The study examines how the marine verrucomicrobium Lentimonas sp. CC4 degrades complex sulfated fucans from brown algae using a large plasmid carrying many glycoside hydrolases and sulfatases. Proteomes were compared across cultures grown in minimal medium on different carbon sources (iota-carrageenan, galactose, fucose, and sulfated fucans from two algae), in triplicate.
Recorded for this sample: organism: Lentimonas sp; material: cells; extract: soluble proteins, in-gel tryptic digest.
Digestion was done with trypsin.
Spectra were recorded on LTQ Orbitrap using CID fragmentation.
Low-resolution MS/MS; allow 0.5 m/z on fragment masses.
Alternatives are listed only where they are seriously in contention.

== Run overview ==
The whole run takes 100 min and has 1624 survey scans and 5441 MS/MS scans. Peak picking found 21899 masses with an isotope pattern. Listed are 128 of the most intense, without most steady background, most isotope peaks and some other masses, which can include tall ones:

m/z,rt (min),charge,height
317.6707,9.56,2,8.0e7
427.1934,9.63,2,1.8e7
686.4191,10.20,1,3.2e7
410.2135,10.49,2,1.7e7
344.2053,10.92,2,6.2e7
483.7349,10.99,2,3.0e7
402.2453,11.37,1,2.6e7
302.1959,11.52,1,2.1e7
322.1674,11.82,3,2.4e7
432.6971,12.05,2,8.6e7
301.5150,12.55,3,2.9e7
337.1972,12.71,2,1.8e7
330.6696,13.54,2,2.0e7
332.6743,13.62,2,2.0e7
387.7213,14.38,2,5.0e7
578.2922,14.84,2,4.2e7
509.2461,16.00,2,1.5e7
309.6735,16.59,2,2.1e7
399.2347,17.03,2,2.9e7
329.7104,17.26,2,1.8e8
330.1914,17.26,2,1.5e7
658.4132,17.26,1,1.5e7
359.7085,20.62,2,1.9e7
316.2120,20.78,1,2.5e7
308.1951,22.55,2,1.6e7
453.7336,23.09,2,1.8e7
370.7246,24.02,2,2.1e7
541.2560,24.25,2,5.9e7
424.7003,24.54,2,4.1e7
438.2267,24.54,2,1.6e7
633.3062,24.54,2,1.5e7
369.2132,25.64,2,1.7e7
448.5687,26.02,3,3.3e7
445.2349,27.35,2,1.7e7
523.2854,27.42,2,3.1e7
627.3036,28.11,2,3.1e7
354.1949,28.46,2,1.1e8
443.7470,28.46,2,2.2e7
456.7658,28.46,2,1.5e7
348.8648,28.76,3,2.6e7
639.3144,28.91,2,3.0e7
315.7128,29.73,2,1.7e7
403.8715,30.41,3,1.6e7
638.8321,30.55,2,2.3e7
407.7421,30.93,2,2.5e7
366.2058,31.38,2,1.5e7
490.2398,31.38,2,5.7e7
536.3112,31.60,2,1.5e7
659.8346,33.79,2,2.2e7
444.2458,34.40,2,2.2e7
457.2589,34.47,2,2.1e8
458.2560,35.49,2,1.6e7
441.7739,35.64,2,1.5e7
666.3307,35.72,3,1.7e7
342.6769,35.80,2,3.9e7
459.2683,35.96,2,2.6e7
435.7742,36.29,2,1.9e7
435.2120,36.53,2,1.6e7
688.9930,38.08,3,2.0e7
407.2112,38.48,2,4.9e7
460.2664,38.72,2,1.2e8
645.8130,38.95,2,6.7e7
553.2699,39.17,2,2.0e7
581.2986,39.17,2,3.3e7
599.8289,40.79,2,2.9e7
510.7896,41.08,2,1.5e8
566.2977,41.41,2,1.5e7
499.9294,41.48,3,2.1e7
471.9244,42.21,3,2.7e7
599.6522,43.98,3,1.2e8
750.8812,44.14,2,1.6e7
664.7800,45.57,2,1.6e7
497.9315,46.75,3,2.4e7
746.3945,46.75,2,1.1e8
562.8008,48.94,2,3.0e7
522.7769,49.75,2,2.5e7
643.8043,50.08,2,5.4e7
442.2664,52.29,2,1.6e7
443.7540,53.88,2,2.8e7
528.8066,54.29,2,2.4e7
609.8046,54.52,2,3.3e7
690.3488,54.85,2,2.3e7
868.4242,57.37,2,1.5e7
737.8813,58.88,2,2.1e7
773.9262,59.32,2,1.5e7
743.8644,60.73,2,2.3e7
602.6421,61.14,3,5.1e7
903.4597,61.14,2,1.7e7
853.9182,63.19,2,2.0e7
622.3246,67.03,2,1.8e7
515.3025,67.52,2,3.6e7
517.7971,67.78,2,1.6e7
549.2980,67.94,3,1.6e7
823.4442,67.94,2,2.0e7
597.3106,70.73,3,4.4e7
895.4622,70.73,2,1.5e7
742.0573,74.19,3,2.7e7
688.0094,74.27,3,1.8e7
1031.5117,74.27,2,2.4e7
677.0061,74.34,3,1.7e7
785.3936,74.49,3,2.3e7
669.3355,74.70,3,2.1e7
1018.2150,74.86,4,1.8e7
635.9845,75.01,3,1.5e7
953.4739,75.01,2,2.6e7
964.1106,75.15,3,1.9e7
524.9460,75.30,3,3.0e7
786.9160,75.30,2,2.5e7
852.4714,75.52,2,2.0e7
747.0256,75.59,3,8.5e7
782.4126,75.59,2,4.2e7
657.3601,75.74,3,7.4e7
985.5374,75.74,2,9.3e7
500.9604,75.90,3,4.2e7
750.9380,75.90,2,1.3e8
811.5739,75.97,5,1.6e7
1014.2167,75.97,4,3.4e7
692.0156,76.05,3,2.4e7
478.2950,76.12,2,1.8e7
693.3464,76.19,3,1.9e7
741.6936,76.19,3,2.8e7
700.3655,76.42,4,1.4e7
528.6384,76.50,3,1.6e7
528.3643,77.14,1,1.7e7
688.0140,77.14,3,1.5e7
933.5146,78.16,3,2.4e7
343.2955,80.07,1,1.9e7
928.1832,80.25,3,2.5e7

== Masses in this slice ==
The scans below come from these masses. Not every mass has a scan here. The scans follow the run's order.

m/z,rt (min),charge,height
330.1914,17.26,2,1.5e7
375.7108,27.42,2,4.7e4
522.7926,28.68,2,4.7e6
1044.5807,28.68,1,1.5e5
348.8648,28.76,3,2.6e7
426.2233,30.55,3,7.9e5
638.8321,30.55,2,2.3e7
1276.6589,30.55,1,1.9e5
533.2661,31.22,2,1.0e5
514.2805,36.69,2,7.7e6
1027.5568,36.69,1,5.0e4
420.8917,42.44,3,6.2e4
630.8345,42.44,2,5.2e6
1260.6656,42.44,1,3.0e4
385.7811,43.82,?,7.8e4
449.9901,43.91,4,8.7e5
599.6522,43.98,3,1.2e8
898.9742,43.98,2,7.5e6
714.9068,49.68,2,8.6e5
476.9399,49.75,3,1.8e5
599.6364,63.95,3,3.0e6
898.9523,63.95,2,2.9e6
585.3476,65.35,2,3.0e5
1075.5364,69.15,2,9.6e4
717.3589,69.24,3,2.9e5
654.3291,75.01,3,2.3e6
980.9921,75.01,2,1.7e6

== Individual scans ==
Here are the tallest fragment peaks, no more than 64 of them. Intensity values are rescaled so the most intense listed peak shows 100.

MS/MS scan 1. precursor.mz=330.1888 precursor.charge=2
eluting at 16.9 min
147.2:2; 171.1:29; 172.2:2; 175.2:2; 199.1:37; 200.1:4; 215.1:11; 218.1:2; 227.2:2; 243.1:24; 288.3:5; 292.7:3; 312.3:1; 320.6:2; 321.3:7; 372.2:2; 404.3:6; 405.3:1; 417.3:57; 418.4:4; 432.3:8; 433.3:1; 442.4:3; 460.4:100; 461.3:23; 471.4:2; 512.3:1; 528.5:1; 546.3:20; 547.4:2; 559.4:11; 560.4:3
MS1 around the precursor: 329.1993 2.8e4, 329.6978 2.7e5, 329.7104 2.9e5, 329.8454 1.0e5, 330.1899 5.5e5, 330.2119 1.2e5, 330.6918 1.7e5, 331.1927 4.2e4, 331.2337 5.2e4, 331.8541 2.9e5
Peak identities: none
What it could be: none found

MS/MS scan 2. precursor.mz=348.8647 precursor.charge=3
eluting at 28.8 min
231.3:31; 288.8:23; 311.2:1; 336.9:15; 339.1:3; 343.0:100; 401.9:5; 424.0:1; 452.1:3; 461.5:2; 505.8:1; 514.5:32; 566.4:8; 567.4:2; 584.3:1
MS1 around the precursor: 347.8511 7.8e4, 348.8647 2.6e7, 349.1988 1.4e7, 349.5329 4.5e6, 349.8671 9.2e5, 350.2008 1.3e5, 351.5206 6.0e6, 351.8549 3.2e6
Peak identities: 461.5 (y4), 231.3 (y4^2+), 288.8 (y5^2+), 401.9 (y7^2+), 584.3 (b5), 339.1 (b3-NH3), 566.4 (b5-H2O), 567.4 (b5-H2O 13C)
What it could be:
#1 QNILDTGKR 0.90

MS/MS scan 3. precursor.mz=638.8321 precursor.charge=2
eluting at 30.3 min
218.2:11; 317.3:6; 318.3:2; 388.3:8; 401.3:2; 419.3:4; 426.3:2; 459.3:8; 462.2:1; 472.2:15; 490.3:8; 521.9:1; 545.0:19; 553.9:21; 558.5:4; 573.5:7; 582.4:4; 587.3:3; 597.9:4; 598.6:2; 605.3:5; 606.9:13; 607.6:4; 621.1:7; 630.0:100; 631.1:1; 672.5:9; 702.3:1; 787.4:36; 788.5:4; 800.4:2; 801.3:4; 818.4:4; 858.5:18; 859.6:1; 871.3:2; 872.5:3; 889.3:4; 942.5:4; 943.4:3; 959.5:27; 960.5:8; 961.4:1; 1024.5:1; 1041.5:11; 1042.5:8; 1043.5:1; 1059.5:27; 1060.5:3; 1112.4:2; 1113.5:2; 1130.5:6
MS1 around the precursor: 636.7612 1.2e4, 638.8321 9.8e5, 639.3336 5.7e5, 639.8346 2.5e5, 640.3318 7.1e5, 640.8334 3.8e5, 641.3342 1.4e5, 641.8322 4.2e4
Peak identities: 218.2 (y2), 317.3 (y3), 388.3 (y4), 459.3 (y5), 558.5 (y6), 672.5 (y7), 787.4 (y8), 858.5 (y9), 959.5 (y10), 553.9 (y11^2+), 582.4 (y12^2+), 419.3 (b4), 490.3 (b5), 605.3 (b6), 818.4 (b8), 889.3 (b9), 960.5 (b10), 1059.5 (b11), 1130.5 (b12), 545.0 (y11-H2O^2+), 472.2 (b5-H2O), 587.3 (b6-H2O), 702.3 (b7-NH3), 800.4 (b8-H2O), 801.3 (b8-NH3), 871.3 (b9-H2O), 872.5 (b9-NH3), 1041.5 (b11-H2O), 630.0 (precursor-H2O^2+), 788.5 (y8 13C), 859.6 (y9 13C), 961.4 (b10 13C), 1060.5 (b11 13C)
What it could be:
#1 LGM(ox)TADNVAAVAK 0.99

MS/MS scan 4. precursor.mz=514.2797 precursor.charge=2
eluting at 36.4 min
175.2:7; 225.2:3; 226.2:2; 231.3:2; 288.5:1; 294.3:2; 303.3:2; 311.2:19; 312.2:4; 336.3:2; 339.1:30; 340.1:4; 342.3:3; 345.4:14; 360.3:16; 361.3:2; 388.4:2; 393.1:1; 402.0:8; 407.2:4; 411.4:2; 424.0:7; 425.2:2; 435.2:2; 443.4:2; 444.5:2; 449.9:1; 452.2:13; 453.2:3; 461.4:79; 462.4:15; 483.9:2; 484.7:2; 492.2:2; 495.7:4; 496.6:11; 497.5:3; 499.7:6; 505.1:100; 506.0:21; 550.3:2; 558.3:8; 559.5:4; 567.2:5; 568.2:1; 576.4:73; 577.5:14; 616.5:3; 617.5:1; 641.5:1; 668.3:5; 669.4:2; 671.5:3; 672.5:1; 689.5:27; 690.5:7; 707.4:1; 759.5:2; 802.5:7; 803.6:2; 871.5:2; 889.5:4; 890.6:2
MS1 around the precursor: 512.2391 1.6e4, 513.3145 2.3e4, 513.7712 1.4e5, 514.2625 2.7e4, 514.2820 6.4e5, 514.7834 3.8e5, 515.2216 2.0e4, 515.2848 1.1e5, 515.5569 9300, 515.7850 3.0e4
Against scan 2, this peptide measures about 17.03 Da lighter. The peaks in common include that scan's y4 and y7^2+. Shifted by that mass: scan 2's b5 to 567.2.
Peak identities: 175.2 (y1), 360.3 (y3), 461.4 (y4), 576.4 (y5), 689.5 (y6), 345.4 (y6^2+), 802.5 (y7), 402.0 (y7^2+), 339.1 (b3), 452.2 (b4), 567.2 (b5), 668.3 (b6), 342.3 (y3-H2O), 558.3 (y5-H2O), 671.5 (y6-H2O), 550.3 (b5-NH3), 311.2 (a3), 505.1 (precursor-H2O^2+), 361.3 (y3 13C), 453.2 (b4 13C), 462.4 (y4 13C), 568.2 (b5 13C), 577.5 (y5 13C), 669.4 (b6 13C), 672.5 (y6-H2O 13C), 690.5 (y6 13C), 803.6 (y7 13C)
What it could be:
#1 (pyro)-QNILDTGKR 0.99

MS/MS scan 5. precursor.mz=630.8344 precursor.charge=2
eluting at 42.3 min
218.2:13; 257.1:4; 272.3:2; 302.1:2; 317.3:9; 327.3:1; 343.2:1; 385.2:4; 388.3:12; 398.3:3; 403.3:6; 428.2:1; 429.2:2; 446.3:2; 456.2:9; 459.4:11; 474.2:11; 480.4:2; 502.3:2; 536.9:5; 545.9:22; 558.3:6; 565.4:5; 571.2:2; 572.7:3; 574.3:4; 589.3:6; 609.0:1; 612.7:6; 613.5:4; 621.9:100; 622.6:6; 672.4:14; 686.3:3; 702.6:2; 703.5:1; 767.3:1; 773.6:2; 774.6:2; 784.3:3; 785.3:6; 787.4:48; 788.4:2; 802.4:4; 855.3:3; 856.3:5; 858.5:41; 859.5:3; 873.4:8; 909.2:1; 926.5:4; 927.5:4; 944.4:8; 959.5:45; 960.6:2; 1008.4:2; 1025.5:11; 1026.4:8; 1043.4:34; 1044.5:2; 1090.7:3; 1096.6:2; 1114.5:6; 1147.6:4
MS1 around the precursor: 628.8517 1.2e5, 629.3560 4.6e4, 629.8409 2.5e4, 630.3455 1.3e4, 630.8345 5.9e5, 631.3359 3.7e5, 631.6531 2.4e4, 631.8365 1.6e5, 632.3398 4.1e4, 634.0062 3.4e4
Against scan 3, the neutral mass is about 16.00 Da lighter. Shared peaks include scan 3's y3, y4, y5, y6, y7, y8, y9 and y10. Moved by the same mass: that scan's b4 to 403.3, b5 to 474.2, b6 to 589.3, b8 to 802.4, b9 to 873.4.
Peak identities: 218.2 (y2), 317.3 (y3), 388.3 (y4), 459.4 (y5), 558.3 (y6), 672.4 (y7), 787.4 (y8), 858.5 (y9), 959.5 (y10), 480.4 (y10^2+), 1090.7 (y11), 545.9 (y11^2+), 1147.6 (y12), 574.3 (y12^2+), 302.1 (b3), 403.3 (b4), 474.2 (b5), 589.3 (b6), 802.4 (b8), 873.4 (b9), 944.4 (b10), 1043.4 (b11), 1114.5 (b12), 385.2 (b4-H2O), 456.2 (b5-H2O), 571.2 (b6-H2O), 686.3 (b7-NH3), 784.3 (b8-H2O), 785.3 (b8-NH3), 855.3 (b9-H2O), 856.3 (b9-NH3), 926.5 (b10-H2O), 1025.5 (b11-H2O), 1096.6 (b12-H2O), 446.3 (a5), 621.9 (precursor-H2O^2+), 788.4 (y8 13C), 859.5 (y9 13C), 960.6 (y10 13C), 1044.5 (b11 13C)
What it could be:
#1 LGMTADNVAAVAK 0.99

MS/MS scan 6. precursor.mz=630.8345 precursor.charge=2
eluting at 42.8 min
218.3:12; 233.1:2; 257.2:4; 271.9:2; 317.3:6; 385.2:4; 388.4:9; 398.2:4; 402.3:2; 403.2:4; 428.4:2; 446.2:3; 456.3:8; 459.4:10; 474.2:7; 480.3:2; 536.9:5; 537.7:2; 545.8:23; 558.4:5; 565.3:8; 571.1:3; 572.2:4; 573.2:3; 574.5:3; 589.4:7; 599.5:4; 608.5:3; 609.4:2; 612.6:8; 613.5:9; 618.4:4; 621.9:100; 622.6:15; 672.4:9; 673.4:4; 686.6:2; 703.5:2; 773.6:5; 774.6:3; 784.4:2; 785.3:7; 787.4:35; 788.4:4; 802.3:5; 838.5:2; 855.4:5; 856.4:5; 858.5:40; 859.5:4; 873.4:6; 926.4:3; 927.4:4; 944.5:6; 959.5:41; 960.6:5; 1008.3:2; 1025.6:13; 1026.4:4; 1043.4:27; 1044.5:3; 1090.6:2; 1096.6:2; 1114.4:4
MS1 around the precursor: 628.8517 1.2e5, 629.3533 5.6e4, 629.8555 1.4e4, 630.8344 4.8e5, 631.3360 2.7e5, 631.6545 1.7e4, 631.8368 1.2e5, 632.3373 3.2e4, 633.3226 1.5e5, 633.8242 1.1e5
Same precursor as scan 5. Recurring here: scan 5's y5, y6, y7, y8, y9, y10, y11 and y11^2+.
Peak identities: 218.3 (y2), 317.3 (y3), 388.4 (y4), 459.4 (y5), 558.4 (y6), 672.4 (y7), 787.4 (y8), 858.5 (y9), 959.5 (y10), 1090.6 (y11), 545.8 (y11^2+), 403.2 (b4), 474.2 (b5), 589.4 (b6), 703.5 (b7), 802.3 (b8), 873.4 (b9), 944.5 (b10), 1043.4 (b11), 565.3 (y12-H2O^2+), 385.2 (b4-H2O), 456.3 (b5-H2O), 571.1 (b6-H2O), 784.4 (b8-H2O), 785.3 (b8-NH3), 855.4 (b9-H2O), 856.4 (b9-NH3), 926.4 (b10-H2O), 927.4 (b10-NH3), 1025.6 (b11-H2O), 1096.6 (b12-H2O), 446.2 (a5), 621.9 (precursor-H2O^2+), 673.4 (y7 13C), 788.4 (y8 13C), 859.5 (y9 13C), 960.6 (y10 13C), 1044.5 (b11 13C)
What it could be:
#1 LGMTADNVAAVAK 0.99

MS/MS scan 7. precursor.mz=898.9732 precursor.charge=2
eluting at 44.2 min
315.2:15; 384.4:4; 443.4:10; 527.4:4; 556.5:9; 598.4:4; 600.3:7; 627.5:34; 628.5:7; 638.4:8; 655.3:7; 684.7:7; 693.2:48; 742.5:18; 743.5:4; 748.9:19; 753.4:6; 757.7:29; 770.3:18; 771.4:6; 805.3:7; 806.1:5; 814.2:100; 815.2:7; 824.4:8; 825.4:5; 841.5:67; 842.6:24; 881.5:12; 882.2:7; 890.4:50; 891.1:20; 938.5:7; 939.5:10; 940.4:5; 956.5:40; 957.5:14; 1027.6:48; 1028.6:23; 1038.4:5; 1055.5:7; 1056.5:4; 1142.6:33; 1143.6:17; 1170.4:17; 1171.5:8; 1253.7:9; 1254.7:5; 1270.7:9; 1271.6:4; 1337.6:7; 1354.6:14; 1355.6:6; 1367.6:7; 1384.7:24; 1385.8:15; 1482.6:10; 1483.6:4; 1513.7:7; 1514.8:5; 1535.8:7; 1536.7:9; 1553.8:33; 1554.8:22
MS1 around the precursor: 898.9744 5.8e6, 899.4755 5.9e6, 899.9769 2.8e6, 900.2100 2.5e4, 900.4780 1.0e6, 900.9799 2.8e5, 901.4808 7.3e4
Peak identities: 315.2 (y3), 443.4 (y4), 556.5 (y5), 627.5 (y6), 1142.6 (y11), 1270.7 (y12), 1384.7 (y13), 693.2 (y13^2+), 1513.7 (y14), 757.7 (y14^2+), 814.2 (y15^2+), 527.4 (b5), 655.3 (b6), 1170.4 (b11), 1354.6 (b13), 1482.6 (b14), 1553.8 (b15), 1253.7 (y12-NH3), 1367.6 (y13-NH3), 638.4 (b6-NH3), 1337.6 (b13-NH3), 1535.8 (b15-H2O), 1536.7 (b15-NH3), 890.4 (precursor-H2O^2+), 628.5 (y6 13C), 1143.6 (y11 13C), 1171.5 (b11 13C), 1254.7 (y12-NH3 13C), 1271.6 (y12 13C), 1355.6 (b13 13C), 1385.8 (y13 13C), 1483.6 (b14 13C), 1514.8 (y14 13C), 1554.8 (b15 13C)
What it could be:
#1 AVLENQEADAEALKAPK 0.99

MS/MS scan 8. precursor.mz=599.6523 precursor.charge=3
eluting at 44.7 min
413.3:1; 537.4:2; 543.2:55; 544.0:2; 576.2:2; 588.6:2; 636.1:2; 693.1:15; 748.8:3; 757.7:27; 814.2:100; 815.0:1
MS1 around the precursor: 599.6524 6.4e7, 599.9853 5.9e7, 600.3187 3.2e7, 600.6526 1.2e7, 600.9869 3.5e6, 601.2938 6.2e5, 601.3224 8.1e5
The same neutral mass as scan 7, in a different charge state and at about the same time. Recurring here: scan 7's y13^2+, y14^2+ and y15^2+.
Peak identities: 693.1 (y13^2+), 757.7 (y14^2+), 814.2 (y15^2+), 543.2 (y15^3+)
What it could be:
#1 AVLENQEADAEALKAPK 0.90

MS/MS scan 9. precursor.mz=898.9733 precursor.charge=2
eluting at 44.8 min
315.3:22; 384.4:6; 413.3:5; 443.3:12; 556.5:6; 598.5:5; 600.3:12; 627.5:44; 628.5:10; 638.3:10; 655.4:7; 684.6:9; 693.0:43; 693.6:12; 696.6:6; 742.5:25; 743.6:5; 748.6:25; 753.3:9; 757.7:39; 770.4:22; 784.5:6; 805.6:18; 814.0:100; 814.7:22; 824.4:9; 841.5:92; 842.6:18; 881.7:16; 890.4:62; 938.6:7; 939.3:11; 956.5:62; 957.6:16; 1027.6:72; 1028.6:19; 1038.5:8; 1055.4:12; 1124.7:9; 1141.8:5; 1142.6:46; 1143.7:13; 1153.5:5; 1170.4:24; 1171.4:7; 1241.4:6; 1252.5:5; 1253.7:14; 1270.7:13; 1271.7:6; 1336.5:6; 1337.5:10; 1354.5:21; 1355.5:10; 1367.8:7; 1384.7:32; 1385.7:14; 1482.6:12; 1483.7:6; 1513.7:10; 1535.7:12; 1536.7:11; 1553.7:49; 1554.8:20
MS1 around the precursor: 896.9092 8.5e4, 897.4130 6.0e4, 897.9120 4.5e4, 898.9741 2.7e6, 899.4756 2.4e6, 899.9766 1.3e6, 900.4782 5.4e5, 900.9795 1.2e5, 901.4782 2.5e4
Same precursor as scan 7. Recurring here: that scan's y6, y11, y12, y13, y13^2+, y14, y14^2+ and y15^2+.
Peak identities: 315.3 (y3), 443.3 (y4), 556.5 (y5), 627.5 (y6), 1142.6 (y11), 1270.7 (y12), 1384.7 (y13), 693.0 (y13^2+), 1513.7 (y14), 757.7 (y14^2+), 814.0 (y15^2+), 413.3 (b4), 655.4 (b6), 784.5 (b7), 1170.4 (b11), 1241.4 (b12), 1354.5 (b13), 1482.6 (b14), 1553.7 (b15), 1252.5 (y12-H2O), 1253.7 (y12-NH3), 1367.8 (y13-NH3), 638.3 (b6-NH3), 1153.5 (b11-NH3), 1336.5 (b13-H2O), 1337.5 (b13-NH3), 1535.7 (b15-H2O), 628.5 (y6 13C), 1143.7 (y11 13C), 1171.4 (b11 13C), 1271.7 (y12 13C), 1355.5 (b13 13C), 1385.7 (y13 13C), 1483.7 (b14 13C), 1554.8 (b15 13C)
What it could be:
#1 AVLENQEADAEALKAPK 0.99

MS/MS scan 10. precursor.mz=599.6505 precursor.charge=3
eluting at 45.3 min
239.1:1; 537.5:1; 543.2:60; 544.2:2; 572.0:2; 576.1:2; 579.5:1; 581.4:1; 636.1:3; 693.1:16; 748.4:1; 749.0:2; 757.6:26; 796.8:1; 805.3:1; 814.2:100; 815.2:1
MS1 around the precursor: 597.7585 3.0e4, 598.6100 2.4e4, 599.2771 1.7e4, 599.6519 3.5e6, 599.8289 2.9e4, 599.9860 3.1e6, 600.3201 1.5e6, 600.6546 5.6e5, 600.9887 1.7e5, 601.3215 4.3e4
Same neutral mass as scan 7, at another charge. Recurring here: scan 7's y13^2+, y14^2+ and y15^2+.
Peak identities: 572.0 (y11^2+), 636.1 (y12^2+), 693.1 (y13^2+), 757.6 (y14^2+), 814.2 (y15^2+), 543.2 (y15^3+)
What it could be:
#1 AVLENQEADAEALKAPK 0.90

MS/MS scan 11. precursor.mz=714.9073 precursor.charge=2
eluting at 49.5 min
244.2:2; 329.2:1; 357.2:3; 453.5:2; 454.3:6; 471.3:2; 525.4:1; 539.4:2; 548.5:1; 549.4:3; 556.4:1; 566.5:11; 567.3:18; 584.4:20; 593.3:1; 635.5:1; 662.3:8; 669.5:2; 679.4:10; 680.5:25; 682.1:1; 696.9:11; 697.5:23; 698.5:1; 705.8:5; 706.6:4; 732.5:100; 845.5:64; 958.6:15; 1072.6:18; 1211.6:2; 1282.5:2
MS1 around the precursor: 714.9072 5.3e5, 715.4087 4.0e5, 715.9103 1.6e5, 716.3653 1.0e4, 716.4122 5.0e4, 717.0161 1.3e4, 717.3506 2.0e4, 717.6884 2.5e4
Peak identities: 732.5 (y8), 845.5 (y9), 958.6 (y10), 1072.6 (y11), 244.2 (b3), 357.2 (b4), 471.3 (b5), 584.4 (b6), 697.5 (b7), 1282.5 (b14), 454.3 (b5-NH3), 566.5 (b6-H2O), 567.3 (b6-NH3), 679.4 (b7-H2O), 680.5 (b7-NH3), 705.8 (precursor-H2O^2+), 698.5 (b7 13C)
What it could be:
#1 TAALNIIPSTTGAAK 0.99

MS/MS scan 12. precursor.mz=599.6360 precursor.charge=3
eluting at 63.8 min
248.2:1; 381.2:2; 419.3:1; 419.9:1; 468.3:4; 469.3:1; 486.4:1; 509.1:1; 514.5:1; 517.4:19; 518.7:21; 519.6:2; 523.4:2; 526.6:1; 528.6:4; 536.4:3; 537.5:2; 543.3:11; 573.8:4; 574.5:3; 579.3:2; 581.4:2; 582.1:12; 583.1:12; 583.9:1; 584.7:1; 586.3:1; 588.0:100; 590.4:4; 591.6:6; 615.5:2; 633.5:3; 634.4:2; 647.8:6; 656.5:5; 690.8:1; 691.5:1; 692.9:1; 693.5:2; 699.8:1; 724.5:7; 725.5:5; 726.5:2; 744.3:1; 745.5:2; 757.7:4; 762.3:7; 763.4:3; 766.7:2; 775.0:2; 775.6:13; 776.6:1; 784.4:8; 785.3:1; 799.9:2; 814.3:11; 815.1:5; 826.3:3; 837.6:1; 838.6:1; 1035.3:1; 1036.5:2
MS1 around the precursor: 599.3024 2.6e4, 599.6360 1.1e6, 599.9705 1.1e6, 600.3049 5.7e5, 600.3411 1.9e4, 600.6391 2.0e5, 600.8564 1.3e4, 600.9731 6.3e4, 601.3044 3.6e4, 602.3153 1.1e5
Peak identities: 724.5 (y6), 518.7 (y9^2+), 656.5 (y11^2+), 633.5 (b6), 762.3 (b7), 775.6 (b14^2+), 381.2 (b4-H2O), 468.3 (b5-H2O), 469.3 (b5-H2O 13C), 763.4 (b7 13C)
What it could be:
#1 ETPASFEPTIDYVVTK 0.99

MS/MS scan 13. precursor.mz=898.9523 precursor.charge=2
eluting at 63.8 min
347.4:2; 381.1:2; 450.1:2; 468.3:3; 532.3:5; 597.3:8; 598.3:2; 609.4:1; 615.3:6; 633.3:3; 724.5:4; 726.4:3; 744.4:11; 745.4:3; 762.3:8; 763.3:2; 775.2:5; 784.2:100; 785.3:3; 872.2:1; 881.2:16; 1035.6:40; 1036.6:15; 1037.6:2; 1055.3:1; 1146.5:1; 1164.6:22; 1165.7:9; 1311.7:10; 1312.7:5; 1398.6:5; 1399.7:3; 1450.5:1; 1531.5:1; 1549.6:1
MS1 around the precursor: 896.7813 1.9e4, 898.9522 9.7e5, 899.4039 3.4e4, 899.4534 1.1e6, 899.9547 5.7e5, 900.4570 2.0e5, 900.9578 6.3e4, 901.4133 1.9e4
The same neutral mass as scan 12, at another charge and at about the same time. The peaks in common include that scan's b6, b7 and y6.
Peak identities: 609.4 (y5), 724.5 (y6), 1035.6 (y9), 1164.6 (y10), 1311.7 (y11), 1398.6 (y12), 784.2 (y14^2+), 633.3 (b6), 762.3 (b7), 726.4 (y13-H2O^2+), 381.1 (b4-H2O), 468.3 (b5-H2O), 615.3 (b6-H2O), 744.4 (b7-H2O), 745.4 (b7-H2O 13C), 763.3 (b7 13C), 1036.6 (y9 13C), 1165.7 (y10 13C), 1312.7 (y11 13C), 1399.7 (y12 13C)
What it could be:
#1 ETPASFEPTIDYVVTK 0.99

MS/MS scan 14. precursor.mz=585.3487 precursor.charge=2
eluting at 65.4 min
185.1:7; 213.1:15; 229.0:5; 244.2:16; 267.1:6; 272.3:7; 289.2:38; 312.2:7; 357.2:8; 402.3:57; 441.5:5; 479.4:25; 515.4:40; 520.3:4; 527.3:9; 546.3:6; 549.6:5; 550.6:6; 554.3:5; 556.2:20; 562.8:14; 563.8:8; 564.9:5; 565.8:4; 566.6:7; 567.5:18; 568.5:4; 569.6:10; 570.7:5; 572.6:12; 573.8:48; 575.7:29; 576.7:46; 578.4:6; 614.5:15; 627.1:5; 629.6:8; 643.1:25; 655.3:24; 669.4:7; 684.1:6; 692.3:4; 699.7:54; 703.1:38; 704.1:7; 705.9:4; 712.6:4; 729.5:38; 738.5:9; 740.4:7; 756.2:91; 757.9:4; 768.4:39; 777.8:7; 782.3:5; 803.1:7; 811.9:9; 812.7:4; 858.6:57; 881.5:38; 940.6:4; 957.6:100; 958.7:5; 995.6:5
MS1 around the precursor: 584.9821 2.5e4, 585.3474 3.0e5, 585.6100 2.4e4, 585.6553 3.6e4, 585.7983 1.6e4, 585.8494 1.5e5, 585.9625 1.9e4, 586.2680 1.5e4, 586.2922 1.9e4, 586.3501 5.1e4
Peak identities: 289.2 (y2), 402.3 (y3), 515.4 (y4), 614.5 (y5), 729.5 (y6), 858.6 (y7), 957.6 (y8), 479.4 (y8^2+), 213.1 (b2), 312.2 (b3), 441.5 (b4), 556.2 (b5), 655.3 (b6), 768.4 (b7), 881.5 (b8), 995.6 (b9), 272.3 (y2-NH3), 940.6 (y8-NH3), 185.1 (a2), 576.7 (precursor-H2O^2+), 958.7 (y8 13C)
What it could be:
#1 VLVEDVLLNR 0.99

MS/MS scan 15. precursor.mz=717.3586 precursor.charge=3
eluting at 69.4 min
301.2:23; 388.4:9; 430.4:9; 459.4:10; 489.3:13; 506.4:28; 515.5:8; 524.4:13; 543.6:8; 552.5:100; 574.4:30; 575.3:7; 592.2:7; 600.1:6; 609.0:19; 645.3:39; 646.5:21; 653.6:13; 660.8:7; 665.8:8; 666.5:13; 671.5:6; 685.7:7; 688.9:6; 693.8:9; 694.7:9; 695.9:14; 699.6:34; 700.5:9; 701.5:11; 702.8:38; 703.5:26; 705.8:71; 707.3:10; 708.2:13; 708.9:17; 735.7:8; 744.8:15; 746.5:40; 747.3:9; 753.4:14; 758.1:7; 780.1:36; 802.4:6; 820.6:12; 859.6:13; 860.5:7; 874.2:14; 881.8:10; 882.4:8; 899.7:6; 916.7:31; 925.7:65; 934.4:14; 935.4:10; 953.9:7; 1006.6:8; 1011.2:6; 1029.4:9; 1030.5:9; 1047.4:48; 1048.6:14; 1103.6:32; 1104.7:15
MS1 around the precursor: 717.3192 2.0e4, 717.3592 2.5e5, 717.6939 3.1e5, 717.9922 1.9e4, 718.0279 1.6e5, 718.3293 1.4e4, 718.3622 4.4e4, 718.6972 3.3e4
Peak identities: 301.2 (y3), 388.4 (y4), 459.4 (y5), 574.4 (y6), 645.3 (y7), 746.5 (y8), 859.6 (y9), 430.4 (y9^2+), 1006.6 (y10), 1103.6 (y11), 552.5 (y11^2+), 609.0 (y12^2+), 665.8 (y13^2+), 780.1 (y15^2+), 874.2 (y17^2+), 592.2 (b6), 707.3 (b7), 820.6 (b8), 934.4 (b9), 1047.4 (b10), 524.4 (b10^2+), 702.8 (b13^2+), 753.4 (b14^2+), 925.7 (b18^2+), 953.9 (b19^2+), 543.6 (y11-H2O^2+), 802.4 (b8-H2O), 515.5 (b10-H2O^2+), 916.7 (b18-H2O^2+), 747.3 (y8 13C), 860.5 (y9 13C), 935.4 (b9 13C), 1104.7 (y11 13C)
What it could be:
#1 SSTQSTDINLPFITADASGPK 0.99

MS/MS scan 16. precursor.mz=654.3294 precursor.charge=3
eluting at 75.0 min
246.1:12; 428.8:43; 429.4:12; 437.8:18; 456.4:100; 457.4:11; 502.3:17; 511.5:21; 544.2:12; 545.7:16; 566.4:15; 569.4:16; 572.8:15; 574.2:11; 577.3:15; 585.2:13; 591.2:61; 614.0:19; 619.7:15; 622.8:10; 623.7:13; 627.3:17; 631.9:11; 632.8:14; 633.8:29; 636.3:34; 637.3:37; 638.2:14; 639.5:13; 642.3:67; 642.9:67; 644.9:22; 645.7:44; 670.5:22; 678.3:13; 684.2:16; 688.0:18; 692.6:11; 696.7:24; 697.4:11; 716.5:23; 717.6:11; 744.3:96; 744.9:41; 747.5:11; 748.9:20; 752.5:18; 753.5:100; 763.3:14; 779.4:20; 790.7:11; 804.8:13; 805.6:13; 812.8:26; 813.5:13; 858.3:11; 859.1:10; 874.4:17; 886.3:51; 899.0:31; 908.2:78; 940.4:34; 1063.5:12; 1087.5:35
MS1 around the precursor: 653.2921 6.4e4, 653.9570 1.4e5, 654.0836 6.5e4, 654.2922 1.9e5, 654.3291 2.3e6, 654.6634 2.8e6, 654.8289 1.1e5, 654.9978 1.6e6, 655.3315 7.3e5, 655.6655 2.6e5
Peak identities: 246.1 (y2), 456.4 (y4), 569.4 (y5), 670.5 (y6), 874.4 (y8), 437.8 (y8^2+), 511.5 (y9^2+), 585.2 (y10^2+), 642.3 (y11^2+), 577.3 (b5), 678.3 (b6), 940.4 (b8), 1087.5 (b9), 544.2 (b9^2+), 572.8 (b10^2+), 753.5 (b13^2+), 908.2 (b16^2+), 637.3 (b11-H2O^2+), 688.0 (b12-H2O^2+), 744.3 (b13-H2O^2+), 899.0 (b16-H2O^2+), 457.4 (y4 13C)
What it could be:
#1 TAFQETDFFGM(ox)TLPIVK 0.99

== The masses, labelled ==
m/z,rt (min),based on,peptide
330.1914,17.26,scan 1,not assigned
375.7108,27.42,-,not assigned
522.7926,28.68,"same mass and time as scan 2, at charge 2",QNILDTGKR
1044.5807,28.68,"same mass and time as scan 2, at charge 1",QNILDTGKR
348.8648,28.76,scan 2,QNILDTGKR
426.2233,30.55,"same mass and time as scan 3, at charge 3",LGM(ox)TADNVAAVAK
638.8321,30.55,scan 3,LGM(ox)TADNVAAVAK
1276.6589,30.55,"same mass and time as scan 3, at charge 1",LGM(ox)TADNVAAVAK
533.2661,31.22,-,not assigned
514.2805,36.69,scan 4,(pyro)-QNILDTGKR
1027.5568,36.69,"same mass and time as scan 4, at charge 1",(pyro)-QNILDTGKR
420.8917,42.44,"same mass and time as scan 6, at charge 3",LGMTADNVAAVAK
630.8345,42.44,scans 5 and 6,LGMTADNVAAVAK
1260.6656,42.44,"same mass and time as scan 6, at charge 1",LGMTADNVAAVAK
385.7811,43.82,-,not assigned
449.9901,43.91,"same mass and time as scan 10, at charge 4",AVLENQEADAEALKAPK
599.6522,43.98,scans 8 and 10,AVLENQEADAEALKAPK
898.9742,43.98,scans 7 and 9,AVLENQEADAEALKAPK
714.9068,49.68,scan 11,TAALNIIPSTTGAAK
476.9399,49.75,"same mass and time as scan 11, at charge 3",TAALNIIPSTTGAAK
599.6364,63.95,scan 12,ETPASFEPTIDYVVTK
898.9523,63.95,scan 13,ETPASFEPTIDYVVTK
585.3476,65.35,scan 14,VLVEDVLLNR
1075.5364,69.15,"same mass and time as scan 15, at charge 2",SSTQSTDINLPFITADASGPK
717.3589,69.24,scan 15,SSTQSTDINLPFITADASGPK
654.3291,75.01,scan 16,TAFQETDFFGM(ox)TLPIVK
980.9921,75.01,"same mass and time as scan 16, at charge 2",TAFQETDFFGM(ox)TLPIVK